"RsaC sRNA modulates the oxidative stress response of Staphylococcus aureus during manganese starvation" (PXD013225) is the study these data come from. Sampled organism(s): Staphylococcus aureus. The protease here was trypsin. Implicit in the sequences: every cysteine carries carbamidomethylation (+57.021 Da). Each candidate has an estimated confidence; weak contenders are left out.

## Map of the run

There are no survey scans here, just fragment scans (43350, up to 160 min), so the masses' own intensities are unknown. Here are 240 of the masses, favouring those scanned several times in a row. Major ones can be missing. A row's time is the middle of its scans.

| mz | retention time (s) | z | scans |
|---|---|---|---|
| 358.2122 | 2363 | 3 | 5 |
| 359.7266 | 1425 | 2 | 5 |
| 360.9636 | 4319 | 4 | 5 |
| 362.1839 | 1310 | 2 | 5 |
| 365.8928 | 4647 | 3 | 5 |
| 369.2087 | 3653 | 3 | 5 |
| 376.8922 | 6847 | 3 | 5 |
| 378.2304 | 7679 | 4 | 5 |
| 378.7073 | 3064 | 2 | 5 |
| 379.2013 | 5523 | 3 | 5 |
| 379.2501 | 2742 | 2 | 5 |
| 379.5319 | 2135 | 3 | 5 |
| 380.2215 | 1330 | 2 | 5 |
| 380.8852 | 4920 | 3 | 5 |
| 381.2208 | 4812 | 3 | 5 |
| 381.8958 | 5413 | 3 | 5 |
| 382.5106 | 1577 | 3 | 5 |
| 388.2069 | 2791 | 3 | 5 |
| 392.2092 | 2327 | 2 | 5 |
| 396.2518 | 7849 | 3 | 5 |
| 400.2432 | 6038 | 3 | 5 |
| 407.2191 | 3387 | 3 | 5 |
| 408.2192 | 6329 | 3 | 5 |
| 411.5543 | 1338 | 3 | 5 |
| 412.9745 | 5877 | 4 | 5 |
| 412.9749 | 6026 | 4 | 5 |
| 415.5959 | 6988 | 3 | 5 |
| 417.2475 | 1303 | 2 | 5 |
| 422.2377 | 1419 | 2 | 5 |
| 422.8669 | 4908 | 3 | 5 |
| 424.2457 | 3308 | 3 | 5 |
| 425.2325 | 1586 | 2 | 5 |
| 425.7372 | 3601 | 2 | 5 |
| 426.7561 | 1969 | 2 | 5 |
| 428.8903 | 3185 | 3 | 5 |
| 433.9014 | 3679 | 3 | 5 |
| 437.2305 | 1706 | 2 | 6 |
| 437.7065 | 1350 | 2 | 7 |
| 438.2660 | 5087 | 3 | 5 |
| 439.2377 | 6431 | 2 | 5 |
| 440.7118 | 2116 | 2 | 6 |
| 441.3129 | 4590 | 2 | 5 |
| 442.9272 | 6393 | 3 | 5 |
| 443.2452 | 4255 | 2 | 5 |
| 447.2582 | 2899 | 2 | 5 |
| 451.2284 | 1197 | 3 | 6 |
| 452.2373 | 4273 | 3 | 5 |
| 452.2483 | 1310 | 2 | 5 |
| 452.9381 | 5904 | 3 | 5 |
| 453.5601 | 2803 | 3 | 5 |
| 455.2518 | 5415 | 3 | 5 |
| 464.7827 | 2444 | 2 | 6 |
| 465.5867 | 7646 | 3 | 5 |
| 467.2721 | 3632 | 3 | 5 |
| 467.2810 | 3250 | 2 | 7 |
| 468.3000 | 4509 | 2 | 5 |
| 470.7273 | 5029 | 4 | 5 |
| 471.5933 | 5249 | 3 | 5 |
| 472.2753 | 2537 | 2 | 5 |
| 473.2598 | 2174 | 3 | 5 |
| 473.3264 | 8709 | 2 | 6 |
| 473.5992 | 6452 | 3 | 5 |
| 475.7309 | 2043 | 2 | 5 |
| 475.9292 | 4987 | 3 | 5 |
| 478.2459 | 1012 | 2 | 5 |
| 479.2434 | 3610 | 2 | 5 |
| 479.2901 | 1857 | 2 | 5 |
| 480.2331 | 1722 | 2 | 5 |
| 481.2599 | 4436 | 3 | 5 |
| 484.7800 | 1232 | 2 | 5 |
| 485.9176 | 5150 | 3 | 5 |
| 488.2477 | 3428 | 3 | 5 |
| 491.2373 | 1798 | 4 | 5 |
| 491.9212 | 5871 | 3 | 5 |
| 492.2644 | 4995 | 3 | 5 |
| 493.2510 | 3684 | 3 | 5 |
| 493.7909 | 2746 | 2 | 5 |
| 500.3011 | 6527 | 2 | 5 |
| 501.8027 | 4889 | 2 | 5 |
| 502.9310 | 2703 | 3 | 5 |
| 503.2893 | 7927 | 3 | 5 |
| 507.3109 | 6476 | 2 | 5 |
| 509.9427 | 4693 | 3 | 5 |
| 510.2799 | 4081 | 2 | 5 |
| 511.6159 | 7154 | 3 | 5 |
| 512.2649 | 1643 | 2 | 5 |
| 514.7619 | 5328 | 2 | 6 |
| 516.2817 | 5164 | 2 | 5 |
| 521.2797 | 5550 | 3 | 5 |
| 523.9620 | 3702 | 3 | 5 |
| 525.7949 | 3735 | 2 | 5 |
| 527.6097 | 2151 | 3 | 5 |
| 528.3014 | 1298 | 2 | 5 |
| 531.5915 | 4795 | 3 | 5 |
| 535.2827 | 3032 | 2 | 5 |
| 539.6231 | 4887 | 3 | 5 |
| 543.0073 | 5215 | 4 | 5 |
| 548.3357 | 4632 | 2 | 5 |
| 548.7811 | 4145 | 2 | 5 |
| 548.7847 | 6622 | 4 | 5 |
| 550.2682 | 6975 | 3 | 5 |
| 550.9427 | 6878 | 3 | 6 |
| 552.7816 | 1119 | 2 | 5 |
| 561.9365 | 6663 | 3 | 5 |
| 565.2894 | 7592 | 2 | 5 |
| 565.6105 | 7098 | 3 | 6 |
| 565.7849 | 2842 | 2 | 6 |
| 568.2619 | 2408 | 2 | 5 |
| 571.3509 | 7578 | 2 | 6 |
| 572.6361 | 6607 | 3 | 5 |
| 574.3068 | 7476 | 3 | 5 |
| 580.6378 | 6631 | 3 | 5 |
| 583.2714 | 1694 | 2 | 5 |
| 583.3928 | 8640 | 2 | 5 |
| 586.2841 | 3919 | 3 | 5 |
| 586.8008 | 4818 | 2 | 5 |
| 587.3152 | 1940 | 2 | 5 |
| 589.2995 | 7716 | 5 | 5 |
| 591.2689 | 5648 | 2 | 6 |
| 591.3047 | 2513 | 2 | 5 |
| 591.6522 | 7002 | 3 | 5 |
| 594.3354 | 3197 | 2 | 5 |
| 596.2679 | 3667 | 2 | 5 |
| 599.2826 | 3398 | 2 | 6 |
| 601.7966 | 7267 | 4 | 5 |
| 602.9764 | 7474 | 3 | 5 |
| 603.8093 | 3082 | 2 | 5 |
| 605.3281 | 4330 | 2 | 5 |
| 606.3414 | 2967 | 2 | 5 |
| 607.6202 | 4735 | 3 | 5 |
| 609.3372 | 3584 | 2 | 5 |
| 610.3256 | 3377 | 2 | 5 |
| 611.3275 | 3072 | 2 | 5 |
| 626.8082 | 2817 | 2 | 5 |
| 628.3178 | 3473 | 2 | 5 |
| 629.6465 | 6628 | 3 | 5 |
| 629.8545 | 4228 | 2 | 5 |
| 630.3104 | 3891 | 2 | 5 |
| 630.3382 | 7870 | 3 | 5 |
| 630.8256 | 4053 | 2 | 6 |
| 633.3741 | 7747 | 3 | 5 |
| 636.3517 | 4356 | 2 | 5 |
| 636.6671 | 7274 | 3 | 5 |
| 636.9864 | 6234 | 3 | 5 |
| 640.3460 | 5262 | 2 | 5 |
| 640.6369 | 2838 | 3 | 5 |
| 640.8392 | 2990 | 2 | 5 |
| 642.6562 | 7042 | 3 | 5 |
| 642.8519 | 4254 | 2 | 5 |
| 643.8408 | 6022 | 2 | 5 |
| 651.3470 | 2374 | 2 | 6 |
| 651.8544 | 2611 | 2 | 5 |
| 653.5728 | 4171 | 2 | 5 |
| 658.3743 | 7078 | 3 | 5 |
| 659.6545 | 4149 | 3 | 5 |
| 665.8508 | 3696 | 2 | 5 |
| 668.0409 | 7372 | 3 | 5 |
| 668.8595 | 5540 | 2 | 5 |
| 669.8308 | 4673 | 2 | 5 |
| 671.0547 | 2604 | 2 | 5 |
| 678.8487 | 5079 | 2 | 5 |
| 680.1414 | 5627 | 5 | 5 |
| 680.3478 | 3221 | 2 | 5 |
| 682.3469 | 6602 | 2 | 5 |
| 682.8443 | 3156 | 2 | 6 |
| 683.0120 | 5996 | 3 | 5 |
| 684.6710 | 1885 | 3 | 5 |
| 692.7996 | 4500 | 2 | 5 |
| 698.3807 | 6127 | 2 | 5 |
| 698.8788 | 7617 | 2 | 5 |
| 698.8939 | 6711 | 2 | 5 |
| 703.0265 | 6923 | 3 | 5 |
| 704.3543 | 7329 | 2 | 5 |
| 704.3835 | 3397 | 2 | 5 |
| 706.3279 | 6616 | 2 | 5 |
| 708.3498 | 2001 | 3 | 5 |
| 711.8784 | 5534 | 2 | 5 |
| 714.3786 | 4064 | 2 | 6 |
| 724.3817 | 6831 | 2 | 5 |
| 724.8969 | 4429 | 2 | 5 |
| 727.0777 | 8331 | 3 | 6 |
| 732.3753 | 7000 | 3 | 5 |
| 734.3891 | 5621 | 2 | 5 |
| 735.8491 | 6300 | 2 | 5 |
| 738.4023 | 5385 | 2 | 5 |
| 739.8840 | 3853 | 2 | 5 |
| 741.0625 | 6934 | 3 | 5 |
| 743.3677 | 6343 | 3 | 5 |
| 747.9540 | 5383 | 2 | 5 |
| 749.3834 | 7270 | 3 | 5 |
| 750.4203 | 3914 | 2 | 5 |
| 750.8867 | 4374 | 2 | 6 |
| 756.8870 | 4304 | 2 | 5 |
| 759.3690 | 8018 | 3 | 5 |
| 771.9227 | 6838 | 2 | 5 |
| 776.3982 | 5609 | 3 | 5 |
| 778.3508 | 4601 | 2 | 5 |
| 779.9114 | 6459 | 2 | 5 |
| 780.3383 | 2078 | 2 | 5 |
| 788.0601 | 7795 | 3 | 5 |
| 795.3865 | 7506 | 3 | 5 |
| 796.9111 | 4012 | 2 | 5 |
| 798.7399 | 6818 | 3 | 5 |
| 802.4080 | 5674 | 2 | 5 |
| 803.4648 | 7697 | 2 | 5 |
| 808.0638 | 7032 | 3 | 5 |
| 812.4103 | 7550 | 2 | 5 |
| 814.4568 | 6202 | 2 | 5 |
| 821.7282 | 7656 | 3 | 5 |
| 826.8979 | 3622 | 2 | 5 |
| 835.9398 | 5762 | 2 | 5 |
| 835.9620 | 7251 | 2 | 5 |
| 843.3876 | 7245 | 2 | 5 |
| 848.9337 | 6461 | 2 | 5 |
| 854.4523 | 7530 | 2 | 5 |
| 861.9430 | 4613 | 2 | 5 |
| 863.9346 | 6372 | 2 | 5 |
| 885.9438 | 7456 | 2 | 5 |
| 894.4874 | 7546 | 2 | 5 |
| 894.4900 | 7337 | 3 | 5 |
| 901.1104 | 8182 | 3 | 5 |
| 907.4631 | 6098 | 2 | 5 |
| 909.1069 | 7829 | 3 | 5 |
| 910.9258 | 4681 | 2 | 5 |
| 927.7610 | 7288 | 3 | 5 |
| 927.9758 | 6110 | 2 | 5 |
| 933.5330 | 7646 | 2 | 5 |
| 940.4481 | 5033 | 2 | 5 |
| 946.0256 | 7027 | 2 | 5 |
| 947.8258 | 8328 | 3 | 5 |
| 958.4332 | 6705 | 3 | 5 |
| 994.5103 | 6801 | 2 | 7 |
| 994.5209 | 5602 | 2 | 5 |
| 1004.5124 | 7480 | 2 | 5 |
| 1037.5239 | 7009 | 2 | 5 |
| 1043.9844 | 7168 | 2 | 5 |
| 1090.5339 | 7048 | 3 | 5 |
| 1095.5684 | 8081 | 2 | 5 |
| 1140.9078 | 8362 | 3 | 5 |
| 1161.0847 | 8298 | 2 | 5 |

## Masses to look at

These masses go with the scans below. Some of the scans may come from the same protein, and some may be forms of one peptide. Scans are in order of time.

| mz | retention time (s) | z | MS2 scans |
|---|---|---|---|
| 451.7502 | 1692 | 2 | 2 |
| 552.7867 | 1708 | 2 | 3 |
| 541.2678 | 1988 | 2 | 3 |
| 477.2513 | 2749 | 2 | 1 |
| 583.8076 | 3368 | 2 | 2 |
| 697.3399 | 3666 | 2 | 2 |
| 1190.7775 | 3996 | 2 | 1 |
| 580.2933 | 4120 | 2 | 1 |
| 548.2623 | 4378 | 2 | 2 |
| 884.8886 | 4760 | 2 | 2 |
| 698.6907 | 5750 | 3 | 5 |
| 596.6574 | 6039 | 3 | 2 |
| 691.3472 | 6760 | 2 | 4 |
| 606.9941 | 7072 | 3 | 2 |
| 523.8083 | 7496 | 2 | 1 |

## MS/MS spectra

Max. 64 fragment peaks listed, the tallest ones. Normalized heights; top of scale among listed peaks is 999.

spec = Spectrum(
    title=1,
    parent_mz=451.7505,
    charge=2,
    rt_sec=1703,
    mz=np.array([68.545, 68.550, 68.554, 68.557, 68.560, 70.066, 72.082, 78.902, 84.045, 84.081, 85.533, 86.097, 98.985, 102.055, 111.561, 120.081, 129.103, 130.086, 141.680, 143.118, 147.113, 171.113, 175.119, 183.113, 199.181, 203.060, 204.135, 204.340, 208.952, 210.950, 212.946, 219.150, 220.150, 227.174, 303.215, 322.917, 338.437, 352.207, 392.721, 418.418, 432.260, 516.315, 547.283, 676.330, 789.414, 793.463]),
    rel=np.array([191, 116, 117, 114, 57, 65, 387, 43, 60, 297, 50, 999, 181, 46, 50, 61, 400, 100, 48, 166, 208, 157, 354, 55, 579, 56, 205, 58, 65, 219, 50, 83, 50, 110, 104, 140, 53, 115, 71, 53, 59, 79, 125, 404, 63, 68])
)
Ion assignments: 175.12 [y1] | 303.22 [y2] | 432.26 [y3] | 547.28 [y4] | 676.33 [y5] | 789.41 [y6] | 227.17 [b2] | 199.18 [a2] | 84.05 [imm E-H2O] | 84.08 [imm K-NH3] | 86.10 [imm L/I] | 102.06 [imm E]
Possible identities:
- LIEDEKR | near certain, 98%
Protein: Uncharacterized protein (BN1321_260307, A0A0U1MMK8)

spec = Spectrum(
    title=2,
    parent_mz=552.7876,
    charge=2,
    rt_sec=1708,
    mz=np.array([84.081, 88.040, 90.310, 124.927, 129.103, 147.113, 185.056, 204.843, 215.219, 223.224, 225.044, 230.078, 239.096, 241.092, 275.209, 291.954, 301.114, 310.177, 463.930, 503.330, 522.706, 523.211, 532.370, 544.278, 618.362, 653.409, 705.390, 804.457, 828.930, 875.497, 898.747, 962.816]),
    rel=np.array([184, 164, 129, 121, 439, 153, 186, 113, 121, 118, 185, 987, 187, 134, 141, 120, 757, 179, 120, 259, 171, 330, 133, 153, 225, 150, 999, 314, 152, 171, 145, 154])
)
Ion assignments: 503.33 [y4] | 618.36 [y5] | 705.39 [y6] | 804.46 [y7] | 875.50 [y8] | 230.08 [b2] | 301.11 [b3] | 88.04 [a1] | 544.28 [precursor-NH3 2+] | 84.08 [imm K-NH3]
Possible identities:
- DNAVSDKTVR | near certain, 99%
Protein: Metal-staphylopine-binding protein CntA (cntA, A0A0H3JTL0)

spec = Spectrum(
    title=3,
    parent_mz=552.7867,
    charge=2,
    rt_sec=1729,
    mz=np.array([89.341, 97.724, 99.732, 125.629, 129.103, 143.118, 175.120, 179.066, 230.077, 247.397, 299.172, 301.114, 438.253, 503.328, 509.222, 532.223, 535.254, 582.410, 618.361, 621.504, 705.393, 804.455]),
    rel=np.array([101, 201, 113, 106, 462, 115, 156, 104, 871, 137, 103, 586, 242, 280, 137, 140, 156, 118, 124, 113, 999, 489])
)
Same precursor as scan 2 and at about the same time. Shared peaks include that scan's b2, b3, y4, y5, y6 and y7.
Ion assignments: 175.12 [y1] | 503.33 [y4] | 618.36 [y5] | 705.39 [y6] | 804.46 [y7] | 438.25 [y8 2+] | 230.08 [b2] | 301.11 [b3]
Possible identities:
- DNAVSDKTVR | near certain, 99%
Protein: Metal-staphylopine-binding protein CntA (cntA, A0A0H3JTL0)

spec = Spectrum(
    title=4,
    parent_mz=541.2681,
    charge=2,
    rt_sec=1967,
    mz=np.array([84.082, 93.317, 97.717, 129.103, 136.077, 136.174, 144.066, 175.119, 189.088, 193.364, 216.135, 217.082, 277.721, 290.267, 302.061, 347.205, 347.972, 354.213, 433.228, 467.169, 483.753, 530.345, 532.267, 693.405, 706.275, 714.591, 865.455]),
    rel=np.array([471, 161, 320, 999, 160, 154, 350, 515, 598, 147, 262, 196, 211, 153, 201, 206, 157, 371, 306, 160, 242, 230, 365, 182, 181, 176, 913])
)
Ion assignments: 175.12 [y1] | 530.35 [y4] | 693.41 [y5] | 347.21 [y5 2+] | 865.46 [y7] | 433.23 [y7 2+] | 483.75 [y8 2+] | 217.08 [b2] | 189.09 [a2] | 532.27 [precursor-H2O 2+] | 84.08 [imm K-NH3] | 136.08 [imm Y]
Possible identities:
- DTGDYQVKR | near certain, 99%
Protein: Metal-staphylopine-binding protein CntA (cntA, A0A0H3JTL0)

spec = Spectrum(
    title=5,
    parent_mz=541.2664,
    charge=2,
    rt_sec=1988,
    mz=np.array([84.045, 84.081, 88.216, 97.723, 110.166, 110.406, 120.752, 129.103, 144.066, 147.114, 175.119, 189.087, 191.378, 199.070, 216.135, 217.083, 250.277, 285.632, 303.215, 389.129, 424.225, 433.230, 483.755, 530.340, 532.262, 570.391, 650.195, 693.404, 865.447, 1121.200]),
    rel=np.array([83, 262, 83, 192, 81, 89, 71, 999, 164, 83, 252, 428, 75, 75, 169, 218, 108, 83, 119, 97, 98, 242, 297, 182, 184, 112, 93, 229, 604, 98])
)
Same precursor as scan 4 and at about the same time. Recurring here: scan 4's b2, y1, y4, y5, y7, y7 2+ and y8 2+.
Ion assignments: 175.12 [y1] | 303.22 [y2] | 530.34 [y4] | 693.40 [y5] | 865.45 [y7] | 433.23 [y7 2+] | 483.76 [y8 2+] | 217.08 [b2] | 389.13 [b4] | 424.23 [y7-H2O 2+] | 199.07 [b2-H2O] | 189.09 [a2] | 532.26 [precursor-H2O 2+] | 84.05 [imm Q-NH3] | 84.08 [imm K-NH3]
Possible identities:
- DTGDYQVKR | near certain, 99%
Protein: Metal-staphylopine-binding protein CntA (cntA, A0A0H3JTL0)

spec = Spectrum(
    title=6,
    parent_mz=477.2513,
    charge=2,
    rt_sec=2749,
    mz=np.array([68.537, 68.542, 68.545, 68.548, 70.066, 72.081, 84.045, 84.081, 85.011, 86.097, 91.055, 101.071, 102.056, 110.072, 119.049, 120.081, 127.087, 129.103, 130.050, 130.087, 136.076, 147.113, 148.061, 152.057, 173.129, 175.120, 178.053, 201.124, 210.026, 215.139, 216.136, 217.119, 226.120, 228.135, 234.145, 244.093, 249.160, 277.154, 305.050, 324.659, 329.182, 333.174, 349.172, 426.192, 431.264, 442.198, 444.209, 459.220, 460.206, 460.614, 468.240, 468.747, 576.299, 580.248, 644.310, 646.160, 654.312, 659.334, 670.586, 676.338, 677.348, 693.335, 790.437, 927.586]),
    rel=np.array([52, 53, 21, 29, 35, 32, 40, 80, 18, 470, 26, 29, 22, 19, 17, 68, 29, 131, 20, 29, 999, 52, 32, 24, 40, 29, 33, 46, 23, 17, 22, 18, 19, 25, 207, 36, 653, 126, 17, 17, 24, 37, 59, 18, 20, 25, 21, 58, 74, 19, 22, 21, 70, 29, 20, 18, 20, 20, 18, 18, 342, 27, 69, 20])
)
Ion assignments: 147.11 [y1] | 234.15 [y2] | 349.17 [y3] | 576.30 [y5] | 677.35 [y6] | 790.44 [y7] | 277.15 [b2] | 129.10 [y1-H2O] | 130.09 [y1-NH3] | 216.14 [y2-H2O] | 217.12 [y2-NH3] | 459.22 [y4-H2O] | 460.21 [y4-NH3] | 659.33 [y6-H2O] | 249.16 [a2] | 173.13 [int TV-CO] | 201.12 [int TV] | 215.14 [int LT] | 228.14 [int VQ] | 244.09 [int QD] | 329.18 [int TVQ] | 444.21 [int TVQD] | 72.08 [imm V] | 84.05 [imm Q-NH3] | 84.08 [imm K-NH3] | 86.10 [imm L/I] | 101.07 [imm Q] | 136.08 [imm Y]
Possible identities:
- YLTVQDSK | near certain, 99%
Protein: Acetyl-coenzyme A carboxylase carboxyl transferase subunit beta (accD, Q99TG2)

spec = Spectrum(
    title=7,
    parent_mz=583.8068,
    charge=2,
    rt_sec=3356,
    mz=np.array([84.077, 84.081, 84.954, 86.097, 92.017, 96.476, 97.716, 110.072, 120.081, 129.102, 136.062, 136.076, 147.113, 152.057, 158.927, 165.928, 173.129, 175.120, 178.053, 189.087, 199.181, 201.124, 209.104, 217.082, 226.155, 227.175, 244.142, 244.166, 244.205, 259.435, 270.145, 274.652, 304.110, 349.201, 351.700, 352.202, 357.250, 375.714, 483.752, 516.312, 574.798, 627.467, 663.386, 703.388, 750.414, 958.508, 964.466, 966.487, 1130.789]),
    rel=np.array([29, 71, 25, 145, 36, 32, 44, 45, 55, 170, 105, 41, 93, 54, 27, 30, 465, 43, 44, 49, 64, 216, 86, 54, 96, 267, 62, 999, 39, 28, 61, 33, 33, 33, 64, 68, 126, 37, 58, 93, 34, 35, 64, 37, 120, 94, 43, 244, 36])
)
Ion assignments: 147.11 [y1] | 244.17 [y2] | 516.31 [y5] | 663.39 [y6] | 750.41 [y7] | 375.71 [y7 2+] | 966.49 [y9] | 483.75 [y9 2+] | 201.12 [b2] | 129.10 [y1-H2O] | 226.16 [y2-H2O] | 270.15 [b3-H2O] | 173.13 [a2] | 574.80 [precursor-H2O 2+] | 189.09 [int SE-CO] | 217.08 [int SE] | 84.08 [imm K-NH3] | 86.10 [imm L/I] | 120.08 [imm F]
Possible identities:
- SLSESFGSKPK | near certain, 99%
Protein: 2-oxoglutarate translocator (QU38_15625, A0AA40JKD9)

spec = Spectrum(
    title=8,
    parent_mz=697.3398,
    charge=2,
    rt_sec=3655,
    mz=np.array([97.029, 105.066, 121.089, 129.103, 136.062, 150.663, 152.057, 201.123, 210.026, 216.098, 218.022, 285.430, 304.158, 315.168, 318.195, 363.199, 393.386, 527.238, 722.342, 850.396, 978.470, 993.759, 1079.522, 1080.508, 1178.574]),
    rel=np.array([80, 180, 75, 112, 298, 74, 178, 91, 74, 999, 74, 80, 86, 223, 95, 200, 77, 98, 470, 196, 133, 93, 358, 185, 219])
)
Ion assignments: 363.20 [y3] | 722.34 [y6] | 850.40 [y7] | 978.47 [y8] | 1079.52 [y9] | 1178.57 [y10] | 216.10 [b2] | 315.17 [b3] | 527.24 [b5-NH3] | 201.12 [int VT]
Possible identities:
- SQVTQQPFDTSR | near certain, 99%
Protein: Nitrate reductase (narH, A0AA40JMX6)

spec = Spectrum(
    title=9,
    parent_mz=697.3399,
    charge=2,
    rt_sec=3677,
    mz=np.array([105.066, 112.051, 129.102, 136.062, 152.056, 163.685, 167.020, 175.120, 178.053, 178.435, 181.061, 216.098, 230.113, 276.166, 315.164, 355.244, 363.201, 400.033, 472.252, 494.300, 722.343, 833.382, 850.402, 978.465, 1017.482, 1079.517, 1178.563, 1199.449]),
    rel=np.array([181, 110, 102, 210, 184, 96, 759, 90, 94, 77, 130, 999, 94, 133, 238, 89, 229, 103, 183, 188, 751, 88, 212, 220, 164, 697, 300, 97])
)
Same precursor as scan 8 and at about the same time. Shared peaks include scan 8's b2, b3, y3, y6, y7, y8, y9 and y10.
Ion assignments: 175.12 [y1] | 363.20 [y3] | 722.34 [y6] | 850.40 [y7] | 978.47 [y8] | 1079.52 [y9] | 1178.56 [y10] | 216.10 [b2] | 315.16 [b3] | 833.38 [y7-NH3] | 230.11 [int TQ]
Possible identities:
- SQVTQQPFDTSR | near certain, 99%
Protein: Nitrate reductase (narH, A0AA40JMX6)

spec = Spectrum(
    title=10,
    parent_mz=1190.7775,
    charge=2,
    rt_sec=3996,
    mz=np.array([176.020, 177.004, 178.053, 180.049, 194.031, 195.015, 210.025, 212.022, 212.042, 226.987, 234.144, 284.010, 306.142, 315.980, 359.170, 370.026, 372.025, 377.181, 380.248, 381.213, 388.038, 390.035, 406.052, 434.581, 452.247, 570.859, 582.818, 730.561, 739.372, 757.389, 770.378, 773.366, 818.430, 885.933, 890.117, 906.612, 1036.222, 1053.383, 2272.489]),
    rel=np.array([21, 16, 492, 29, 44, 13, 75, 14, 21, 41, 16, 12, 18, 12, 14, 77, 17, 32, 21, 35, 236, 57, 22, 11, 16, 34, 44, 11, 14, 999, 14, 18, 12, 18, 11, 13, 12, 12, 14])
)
Ion assignments: none made
Possible identities: unidentified

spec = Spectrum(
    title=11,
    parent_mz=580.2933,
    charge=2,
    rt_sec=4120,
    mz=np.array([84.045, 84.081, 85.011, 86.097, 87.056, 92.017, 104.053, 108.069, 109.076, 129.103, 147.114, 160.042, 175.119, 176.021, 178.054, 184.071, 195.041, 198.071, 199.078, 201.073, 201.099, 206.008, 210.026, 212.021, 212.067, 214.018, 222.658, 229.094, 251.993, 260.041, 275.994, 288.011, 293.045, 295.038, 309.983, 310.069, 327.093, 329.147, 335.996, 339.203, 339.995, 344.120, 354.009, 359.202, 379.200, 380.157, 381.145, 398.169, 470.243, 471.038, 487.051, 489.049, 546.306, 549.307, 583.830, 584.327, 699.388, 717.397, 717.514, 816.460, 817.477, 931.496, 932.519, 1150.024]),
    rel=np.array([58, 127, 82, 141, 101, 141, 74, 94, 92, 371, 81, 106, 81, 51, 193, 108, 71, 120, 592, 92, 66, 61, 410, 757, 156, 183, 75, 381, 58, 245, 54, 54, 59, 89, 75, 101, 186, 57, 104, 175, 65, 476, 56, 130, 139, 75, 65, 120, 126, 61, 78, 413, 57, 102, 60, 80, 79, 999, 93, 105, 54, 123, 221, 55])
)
Ion assignments: 147.11 [y1] | 379.20 [y3] | 549.31 [y5] | 717.40 [y7] | 359.20 [y7 2+] | 816.46 [y8] | 931.50 [y9] | 229.09 [b2] | 344.12 [b3] | 129.10 [y1-H2O] | 699.39 [y7-H2O] | 212.07 [b2-NH3] | 327.09 [b3-NH3] | 87.06 [a1] | 201.10 [a2] | 329.15 [int NDV] | 339.20 [int PAGI] | 470.24 [int PAGIM] | 84.08 [imm K-NH3] | 86.10 [imm L/I] | 104.05 [imm M]
Possible identities:
- NNDVPAGIMTK | near certain, 99%
Protein: Acetyl-coenzyme A carboxylase carboxyl transferase subunit beta (accD, Q99TG2)

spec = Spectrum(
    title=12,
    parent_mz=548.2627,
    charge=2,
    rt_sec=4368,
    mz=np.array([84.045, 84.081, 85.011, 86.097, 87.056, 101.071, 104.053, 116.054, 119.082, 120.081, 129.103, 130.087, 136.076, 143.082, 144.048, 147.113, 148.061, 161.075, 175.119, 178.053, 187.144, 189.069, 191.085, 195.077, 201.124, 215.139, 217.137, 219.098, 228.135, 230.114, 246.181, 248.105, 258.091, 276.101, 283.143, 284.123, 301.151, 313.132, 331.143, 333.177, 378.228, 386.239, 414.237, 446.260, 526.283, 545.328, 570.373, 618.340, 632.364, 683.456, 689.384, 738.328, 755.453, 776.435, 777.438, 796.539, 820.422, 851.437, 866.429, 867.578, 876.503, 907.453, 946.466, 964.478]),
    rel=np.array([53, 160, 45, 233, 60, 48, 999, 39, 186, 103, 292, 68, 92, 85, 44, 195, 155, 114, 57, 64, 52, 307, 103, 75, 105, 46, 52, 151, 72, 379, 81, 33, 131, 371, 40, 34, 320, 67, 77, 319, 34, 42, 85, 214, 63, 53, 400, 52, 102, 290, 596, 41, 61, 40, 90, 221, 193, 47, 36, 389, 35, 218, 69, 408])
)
Ion assignments: 147.11 [y1] | 333.18 [y3] | 446.26 [y4] | 545.33 [y5] | 632.36 [y6] | 689.38 [y7] | 820.42 [y8] | 907.45 [y9] | 964.48 [y10] | 189.07 [b2] | 276.10 [b3] | 129.10 [y1-H2O] | 130.09 [y1-NH3] | 946.47 [y10-H2O] | 258.09 [b3-H2O] | 161.08 [a2] | 248.11 [a3] | 84.05 [imm E-H2O] | 84.08 [imm K-NH3] | 86.10 [imm L/I] | 104.05 [imm M]
Possible identities:
- MGSMGSVIGEK | near certain, 99%
Protein: Acetyl-coenzyme A carboxylase carboxyl transferase subunit beta (accD, Q99TG2)
Likely interfering peptide: TQAILPLRGK (2+, m/z 548.85): 230.11 [b2] | 301.15 [b3] | 414.24 [b4] | 570.37 [y5] | 683.46 [y6] | 796.54 [y7] | 867.58 [y8]

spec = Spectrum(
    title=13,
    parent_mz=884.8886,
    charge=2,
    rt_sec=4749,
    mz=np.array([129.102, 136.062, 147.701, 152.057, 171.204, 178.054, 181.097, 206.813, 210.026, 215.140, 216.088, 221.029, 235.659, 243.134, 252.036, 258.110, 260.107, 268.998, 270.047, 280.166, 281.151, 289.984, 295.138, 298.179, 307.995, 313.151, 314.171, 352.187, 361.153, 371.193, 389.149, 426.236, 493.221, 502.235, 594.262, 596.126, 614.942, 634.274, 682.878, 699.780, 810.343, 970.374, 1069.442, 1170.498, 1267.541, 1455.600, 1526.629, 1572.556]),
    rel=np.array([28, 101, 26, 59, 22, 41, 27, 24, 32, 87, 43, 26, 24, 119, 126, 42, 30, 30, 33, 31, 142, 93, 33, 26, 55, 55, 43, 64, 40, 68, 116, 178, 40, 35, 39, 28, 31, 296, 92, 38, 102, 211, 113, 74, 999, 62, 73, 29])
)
Ion assignments: 493.22 [y4] | 594.26 [y5] | 810.34 [y7] | 970.37 [y8] | 1069.44 [y9] | 1170.50 [y10] | 1267.54 [y11] | 634.27 [y11 2+] | 1455.60 [y13] | 1526.63 [y14] | 243.13 [b2] | 314.17 [b3] | 371.19 [b4] | 502.24 [b5] | 215.14 [a2] | 258.11 [int EAG] | 260.11 [int VC] | 280.17 [int PTV-H2O] | 298.18 [int PTV] | 361.15 [int TVC] | 389.15 [int EAGM]
Possible identities:
- IEAGMPTVCSETCTGR | near certain, 99%
Protein: Nitrate reductase (narH, A0AA40JMX6)

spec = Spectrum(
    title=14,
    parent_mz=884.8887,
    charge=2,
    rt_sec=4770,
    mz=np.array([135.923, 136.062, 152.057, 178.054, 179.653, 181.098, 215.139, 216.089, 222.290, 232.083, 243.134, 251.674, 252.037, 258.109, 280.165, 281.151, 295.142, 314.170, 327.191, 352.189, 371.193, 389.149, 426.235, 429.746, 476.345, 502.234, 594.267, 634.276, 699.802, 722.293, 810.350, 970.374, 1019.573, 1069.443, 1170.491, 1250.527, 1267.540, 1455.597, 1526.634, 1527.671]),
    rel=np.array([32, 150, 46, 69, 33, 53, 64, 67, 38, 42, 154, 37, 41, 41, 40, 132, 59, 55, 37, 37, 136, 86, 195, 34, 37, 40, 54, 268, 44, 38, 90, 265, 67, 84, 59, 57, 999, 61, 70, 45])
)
The same precursor as scan 13 and at about the same time. Recurring here: that scan's y7, y8, y9, y10, y11, y11 2+, y13 and y14.
Ion assignments: 594.27 [y5] | 810.35 [y7] | 970.37 [y8] | 1069.44 [y9] | 1170.49 [y10] | 1267.54 [y11] | 634.28 [y11 2+] | 699.80 [y12 2+] | 1455.60 [y13] | 1526.63 [y14] | 243.13 [b2] | 314.17 [b3] | 371.19 [b4] | 502.23 [b5] | 1250.53 [y11-NH3] | 215.14 [a2] | 258.11 [int EAG] | 389.15 [int EAGM]
Possible identities:
- IEAGMPTVCSETCTGR | near certain, 99%
Protein: Nitrate reductase (narH, A0AA40JMX6)

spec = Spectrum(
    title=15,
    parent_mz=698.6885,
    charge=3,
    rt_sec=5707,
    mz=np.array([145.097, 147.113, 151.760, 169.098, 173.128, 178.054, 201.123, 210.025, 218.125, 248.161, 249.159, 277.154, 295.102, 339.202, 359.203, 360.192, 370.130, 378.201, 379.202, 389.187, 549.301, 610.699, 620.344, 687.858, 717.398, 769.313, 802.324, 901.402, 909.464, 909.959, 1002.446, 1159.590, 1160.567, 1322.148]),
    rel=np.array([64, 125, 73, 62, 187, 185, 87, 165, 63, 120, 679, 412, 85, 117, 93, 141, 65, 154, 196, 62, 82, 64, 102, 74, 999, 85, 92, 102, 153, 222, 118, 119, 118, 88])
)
Relative to scan 11, this peptide measures about 934.47 Da heavier. Recurring here: scan 11's y1, y3, y5, y7 and y7 2+.
Ion assignments: 147.11 [y1] | 248.16 [y2] | 379.20 [y3] | 549.30 [y5] | 620.34 [y6] | 717.40 [y7] | 359.20 [y7 2+] | 1159.59 [y11] | 687.86 [y13 2+] | 909.46 [y17 2+] | 277.15 [b2] | 378.20 [b3] | 360.19 [b3-H2O] | 249.16 [a2] | 169.10 [int PA] | 173.13 [int TV-CO] | 201.12 [int TV] | 339.20 [int PAGI] | 909.96 [y17 2+ 13C]
Possible identities:
- YLTVQDSKNNDVPAGIMTK | near certain, 99%
Protein: Acetyl-coenzyme A carboxylase carboxyl transferase subunit beta (accD, Q99TG2)

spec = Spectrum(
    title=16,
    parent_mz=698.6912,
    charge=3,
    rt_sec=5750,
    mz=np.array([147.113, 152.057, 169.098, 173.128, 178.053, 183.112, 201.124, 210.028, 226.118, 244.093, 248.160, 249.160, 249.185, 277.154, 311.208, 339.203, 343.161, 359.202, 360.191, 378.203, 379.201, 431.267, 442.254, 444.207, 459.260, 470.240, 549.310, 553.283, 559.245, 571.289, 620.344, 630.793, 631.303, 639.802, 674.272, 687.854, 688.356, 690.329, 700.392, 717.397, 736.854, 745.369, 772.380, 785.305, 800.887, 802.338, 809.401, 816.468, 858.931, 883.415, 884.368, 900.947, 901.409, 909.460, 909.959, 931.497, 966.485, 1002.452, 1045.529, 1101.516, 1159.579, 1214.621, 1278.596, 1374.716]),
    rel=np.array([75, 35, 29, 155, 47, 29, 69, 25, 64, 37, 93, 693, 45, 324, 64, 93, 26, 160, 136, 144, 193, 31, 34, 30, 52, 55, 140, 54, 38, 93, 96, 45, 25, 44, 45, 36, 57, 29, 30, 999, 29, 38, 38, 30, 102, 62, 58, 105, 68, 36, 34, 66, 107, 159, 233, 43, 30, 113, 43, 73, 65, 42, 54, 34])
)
The same precursor as scan 15. Shared peaks include that scan's y3, y5, y6, y7, y7 2+, y11, y13 2+ and y17 2+.
Ion assignments: 147.11 [y1] | 248.16 [y2] | 379.20 [y3] | 549.31 [y5] | 620.34 [y6] | 717.40 [y7] | 359.20 [y7 2+] | 816.47 [y8] | 931.50 [y9] | 1045.53 [y10] | 1159.58 [y11] | 1374.72 [y13] | 687.85 [y13 2+] | 745.37 [y14 2+] | 809.40 [y15 2+] | 858.93 [y16 2+] | 909.46 [y17 2+] | 277.15 [b2] | 378.20 [b3] | 1278.60 [b11] | 639.80 [b11 2+] | 571.29 [y11-H2O 2+] | 736.85 [y14-NH3 2+] | 800.89 [y15-NH3 2+] | 900.95 [y17-NH3 2+] | 360.19 [b3-H2O] | 459.26 [b4-H2O] | 630.79 [b11-H2O 2+] | 249.16 [a2] | 169.10 [int PA] | 173.13 [int TV-CO] | 183.11 [int TV-H2O] | 201.12 [int TV] | 226.12 [int PAG] | 244.09 [int QD] | 339.20 [int PAGI] | 343.16 [int VQD] | 444.21 [int TVQD] | 470.24 [int PAGIM] | 688.36 [y13 2+ 13C] | 909.96 [y17 2+ 13C]
Possible identities:
- YLTVQDSKNNDVPAGIMTK | near certain, 99%
Protein: Acetyl-coenzyme A carboxylase carboxyl transferase subunit beta (accD, Q99TG2)

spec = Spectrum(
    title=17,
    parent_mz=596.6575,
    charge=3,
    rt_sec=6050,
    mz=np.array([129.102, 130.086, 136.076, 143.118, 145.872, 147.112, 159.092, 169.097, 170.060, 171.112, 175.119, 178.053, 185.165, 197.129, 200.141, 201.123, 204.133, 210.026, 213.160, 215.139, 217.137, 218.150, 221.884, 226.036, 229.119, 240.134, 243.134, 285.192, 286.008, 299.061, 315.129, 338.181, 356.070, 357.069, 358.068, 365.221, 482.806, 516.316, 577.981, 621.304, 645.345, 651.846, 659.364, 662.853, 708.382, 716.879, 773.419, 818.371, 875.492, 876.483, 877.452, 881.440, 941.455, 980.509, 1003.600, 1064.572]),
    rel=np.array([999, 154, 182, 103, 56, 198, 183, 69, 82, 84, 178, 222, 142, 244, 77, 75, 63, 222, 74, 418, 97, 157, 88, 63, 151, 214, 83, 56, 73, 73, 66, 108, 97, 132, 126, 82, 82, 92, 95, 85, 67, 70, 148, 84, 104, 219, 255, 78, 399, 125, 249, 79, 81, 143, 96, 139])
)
Ion assignments: 147.11 [y1] | 218.15 [y2] | 365.22 [y3] | 875.49 [y8] | 1003.60 [y9] | 659.36 [y12 2+] | 716.88 [y13 2+] | 773.42 [y14 2+] | 243.13 [b2] | 129.10 [y1-H2O] | 130.09 [y1-NH3] | 200.14 [y2-H2O] | 201.12 [y2-NH3] | 215.14 [a2] | 315.13 [int GQE]
Possible identities:
- EILDGQEKPATQLFAK | near certain, 99%
Protein: Metal-staphylopine-binding protein CntA (cntA, A0A0H3JTL0)

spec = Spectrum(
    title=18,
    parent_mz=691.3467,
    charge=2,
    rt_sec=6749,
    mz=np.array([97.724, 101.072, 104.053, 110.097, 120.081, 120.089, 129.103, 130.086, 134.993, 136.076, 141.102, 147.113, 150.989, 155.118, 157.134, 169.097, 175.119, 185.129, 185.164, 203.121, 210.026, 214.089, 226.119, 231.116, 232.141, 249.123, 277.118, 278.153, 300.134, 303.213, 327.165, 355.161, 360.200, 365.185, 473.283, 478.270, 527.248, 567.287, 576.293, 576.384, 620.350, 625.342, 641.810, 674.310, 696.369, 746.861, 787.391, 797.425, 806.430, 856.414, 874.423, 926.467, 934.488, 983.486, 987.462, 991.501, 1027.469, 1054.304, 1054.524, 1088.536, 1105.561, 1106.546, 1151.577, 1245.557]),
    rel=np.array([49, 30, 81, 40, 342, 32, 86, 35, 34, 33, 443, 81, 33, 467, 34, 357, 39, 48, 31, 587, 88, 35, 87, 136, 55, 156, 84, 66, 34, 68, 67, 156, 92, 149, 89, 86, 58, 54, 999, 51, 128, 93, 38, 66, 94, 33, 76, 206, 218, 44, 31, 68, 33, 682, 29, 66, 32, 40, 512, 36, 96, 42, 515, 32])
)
Ion assignments: 147.11 [y1] | 278.15 [y2] | 365.19 [y3] | 478.27 [y4] | 625.34 [y5] | 696.37 [y6] | 797.43 [y7] | 926.47 [y8] | 983.49 [y9] | 1054.52 [y10] | 1151.58 [y11] | 576.29 [y11 2+] | 641.81 [y12 2+] | 231.12 [b2] | 129.10 [y1-H2O] | 130.09 [y1-NH3] | 567.29 [y11-H2O 2+] | 203.12 [a2] | 141.10 [int PA-CO] | 169.10 [int PA] | 226.12 [int PAG] | 355.16 [int PAGE] | 527.25 [int PAGETA] | 104.05 [imm M] | 120.08 [imm F]
Possible identities:
- VMPAGETAFLSMK | near certain, 99%
Protein: Metal-staphylopine-binding protein CntA (cntA, A0A0H3JTL0)

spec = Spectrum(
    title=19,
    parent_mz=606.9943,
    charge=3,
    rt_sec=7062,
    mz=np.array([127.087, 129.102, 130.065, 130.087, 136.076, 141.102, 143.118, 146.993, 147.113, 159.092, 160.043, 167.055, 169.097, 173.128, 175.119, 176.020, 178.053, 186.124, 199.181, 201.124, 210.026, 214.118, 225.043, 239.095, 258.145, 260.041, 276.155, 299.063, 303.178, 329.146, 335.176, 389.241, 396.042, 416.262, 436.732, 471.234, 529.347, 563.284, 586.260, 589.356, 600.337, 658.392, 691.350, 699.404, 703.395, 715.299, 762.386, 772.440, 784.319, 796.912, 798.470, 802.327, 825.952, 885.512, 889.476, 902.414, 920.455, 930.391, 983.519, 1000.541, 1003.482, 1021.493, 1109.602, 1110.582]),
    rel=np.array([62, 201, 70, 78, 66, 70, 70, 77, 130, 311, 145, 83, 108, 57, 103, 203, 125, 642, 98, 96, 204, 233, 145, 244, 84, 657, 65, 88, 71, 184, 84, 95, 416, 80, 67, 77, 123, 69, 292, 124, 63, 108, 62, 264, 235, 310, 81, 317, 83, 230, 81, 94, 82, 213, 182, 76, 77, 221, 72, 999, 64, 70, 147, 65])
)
Ion assignments: 147.11 [y1] | 335.18 [y3] | 563.28 [y5] | 691.35 [y6] | 762.39 [y7] | 920.46 [y9] | 1021.49 [y10] | 600.34 [b6] | 699.40 [b7] | 798.47 [b8] | 129.10 [y1-H2O] | 130.09 [y1-NH3] | 1003.48 [y10-H2O]
Possible identities:
- TGLKEAVVTGTAQLDGMK | very likely, 90%
Protein: Acetyl-coenzyme A carboxylase carboxyl transferase subunit beta (accD, Q99TG2)
Likely interfering peptide: RANEDESQWNSLLEK (3+, m/z 606.96): 276.16 [y2] | 389.24 [y3] | 471.23 [b4] | 586.26 [b5] | 589.36 [y5] | 715.30 [b6] | 889.48 [y7] | 930.39 [b8]

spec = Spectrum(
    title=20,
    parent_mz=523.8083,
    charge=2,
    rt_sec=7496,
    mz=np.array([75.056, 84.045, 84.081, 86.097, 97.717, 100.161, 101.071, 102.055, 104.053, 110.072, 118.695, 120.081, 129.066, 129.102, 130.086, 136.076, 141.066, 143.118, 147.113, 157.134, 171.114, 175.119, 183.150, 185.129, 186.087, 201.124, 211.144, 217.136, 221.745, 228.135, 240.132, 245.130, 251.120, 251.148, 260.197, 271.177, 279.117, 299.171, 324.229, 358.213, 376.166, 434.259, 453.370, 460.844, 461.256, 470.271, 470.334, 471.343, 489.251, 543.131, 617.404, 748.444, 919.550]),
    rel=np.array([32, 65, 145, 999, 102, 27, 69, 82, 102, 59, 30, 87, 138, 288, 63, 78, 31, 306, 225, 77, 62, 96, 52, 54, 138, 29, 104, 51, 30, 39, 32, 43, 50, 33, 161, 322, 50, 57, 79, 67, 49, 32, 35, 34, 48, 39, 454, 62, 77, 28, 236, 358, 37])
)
Ion assignments: 147.11 [y1] | 260.20 [y2] | 470.33 [y4] | 617.40 [y5] | 748.44 [y6] | 129.07 [b2] | 186.09 [b3] | 299.17 [b4] | 129.10 [y1-H2O] | 130.09 [y1-NH3] | 101.07 [a2] | 271.18 [a4] | 143.12 [int GI-CO] | 171.11 [int GI] | 183.15 [int PI-CO] | 211.14 [int PI] | 217.14 [int IM-CO] | 228.14 [int GGI] | 245.13 [int IM] | 251.12 [int MF-CO] | 279.12 [int MF] | 324.23 [int PII] | 358.21 [int FPI] | 489.25 [int IMFP] | 84.08 [imm K-NH3] | 86.10 [imm L/I] | 104.05 [imm M] | 120.08 [imm F]
Possible identities:
- AGGIMFPIIK | near certain, 99%
Protein: 2-oxoglutarate translocator (QU38_15625, A0AA40JKD9)

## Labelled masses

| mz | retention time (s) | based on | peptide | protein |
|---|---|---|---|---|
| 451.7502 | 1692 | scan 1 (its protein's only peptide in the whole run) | LIEDEKR | Uncharacterized protein (A0A0U1MMK8) (rests on one peptide) |
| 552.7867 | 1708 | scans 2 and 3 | DNAVSDKTVR | cntA |
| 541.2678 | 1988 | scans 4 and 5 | DTGDYQVKR | cntA |
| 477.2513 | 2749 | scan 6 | YLTVQDSK | accD |
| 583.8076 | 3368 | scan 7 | SLSESFGSKPK | 2-oxoglutarate translocator (A0AA40JKD9) |
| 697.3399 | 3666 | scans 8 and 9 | SQVTQQPFDTSR | narH |
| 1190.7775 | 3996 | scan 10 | unknown | - |
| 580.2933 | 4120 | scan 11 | NNDVPAGIMTK | accD |
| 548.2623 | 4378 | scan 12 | MGSMGSVIGEK | accD |
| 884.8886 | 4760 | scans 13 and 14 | IEAGMPTVCSETCTGR | narH |
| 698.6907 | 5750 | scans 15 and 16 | YLTVQDSKNNDVPAGIMTK | accD |
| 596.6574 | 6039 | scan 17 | EILDGQEKPATQLFAK | cntA |
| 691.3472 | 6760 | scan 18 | VMPAGETAFLSMK | cntA |
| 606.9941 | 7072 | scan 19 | TGLKEAVVTGTAQLDGMK | accD |
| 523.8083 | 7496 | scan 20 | AGGIMFPIIK | 2-oxoglutarate translocator (A0AA40JKD9) |

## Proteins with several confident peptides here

- Scans 2, 3, 4, 5, 17 and 18: 4 peptides of Metal-staphylopine-binding protein CntA (cntA, A0A0H3JTL0). These scans cover residues 226-238, 265-273, 290-299 and 314-329 of its 532 residues.
- Scans 6, 11, 12, 15, 16 and 19: 5 peptides of Acetyl-coenzyme A carboxylase carboxyl transferase subunit beta (accD, Q99TG2). These scans cover residues 14-32, 105-122 and 134-144 of its 285 residues.
- Scans 7 and 20: 2 peptides of 2-oxoglutarate translocator (QU38_15625, A0AA40JKD9). These scans cover residues 146-166 of its 472 residues.
- Scans 8, 9, 13 and 14: 2 peptides of Nitrate reductase (narH, A0AA40JMX6). These scans cover residues 251-266 and 420-431 of its 519 residues.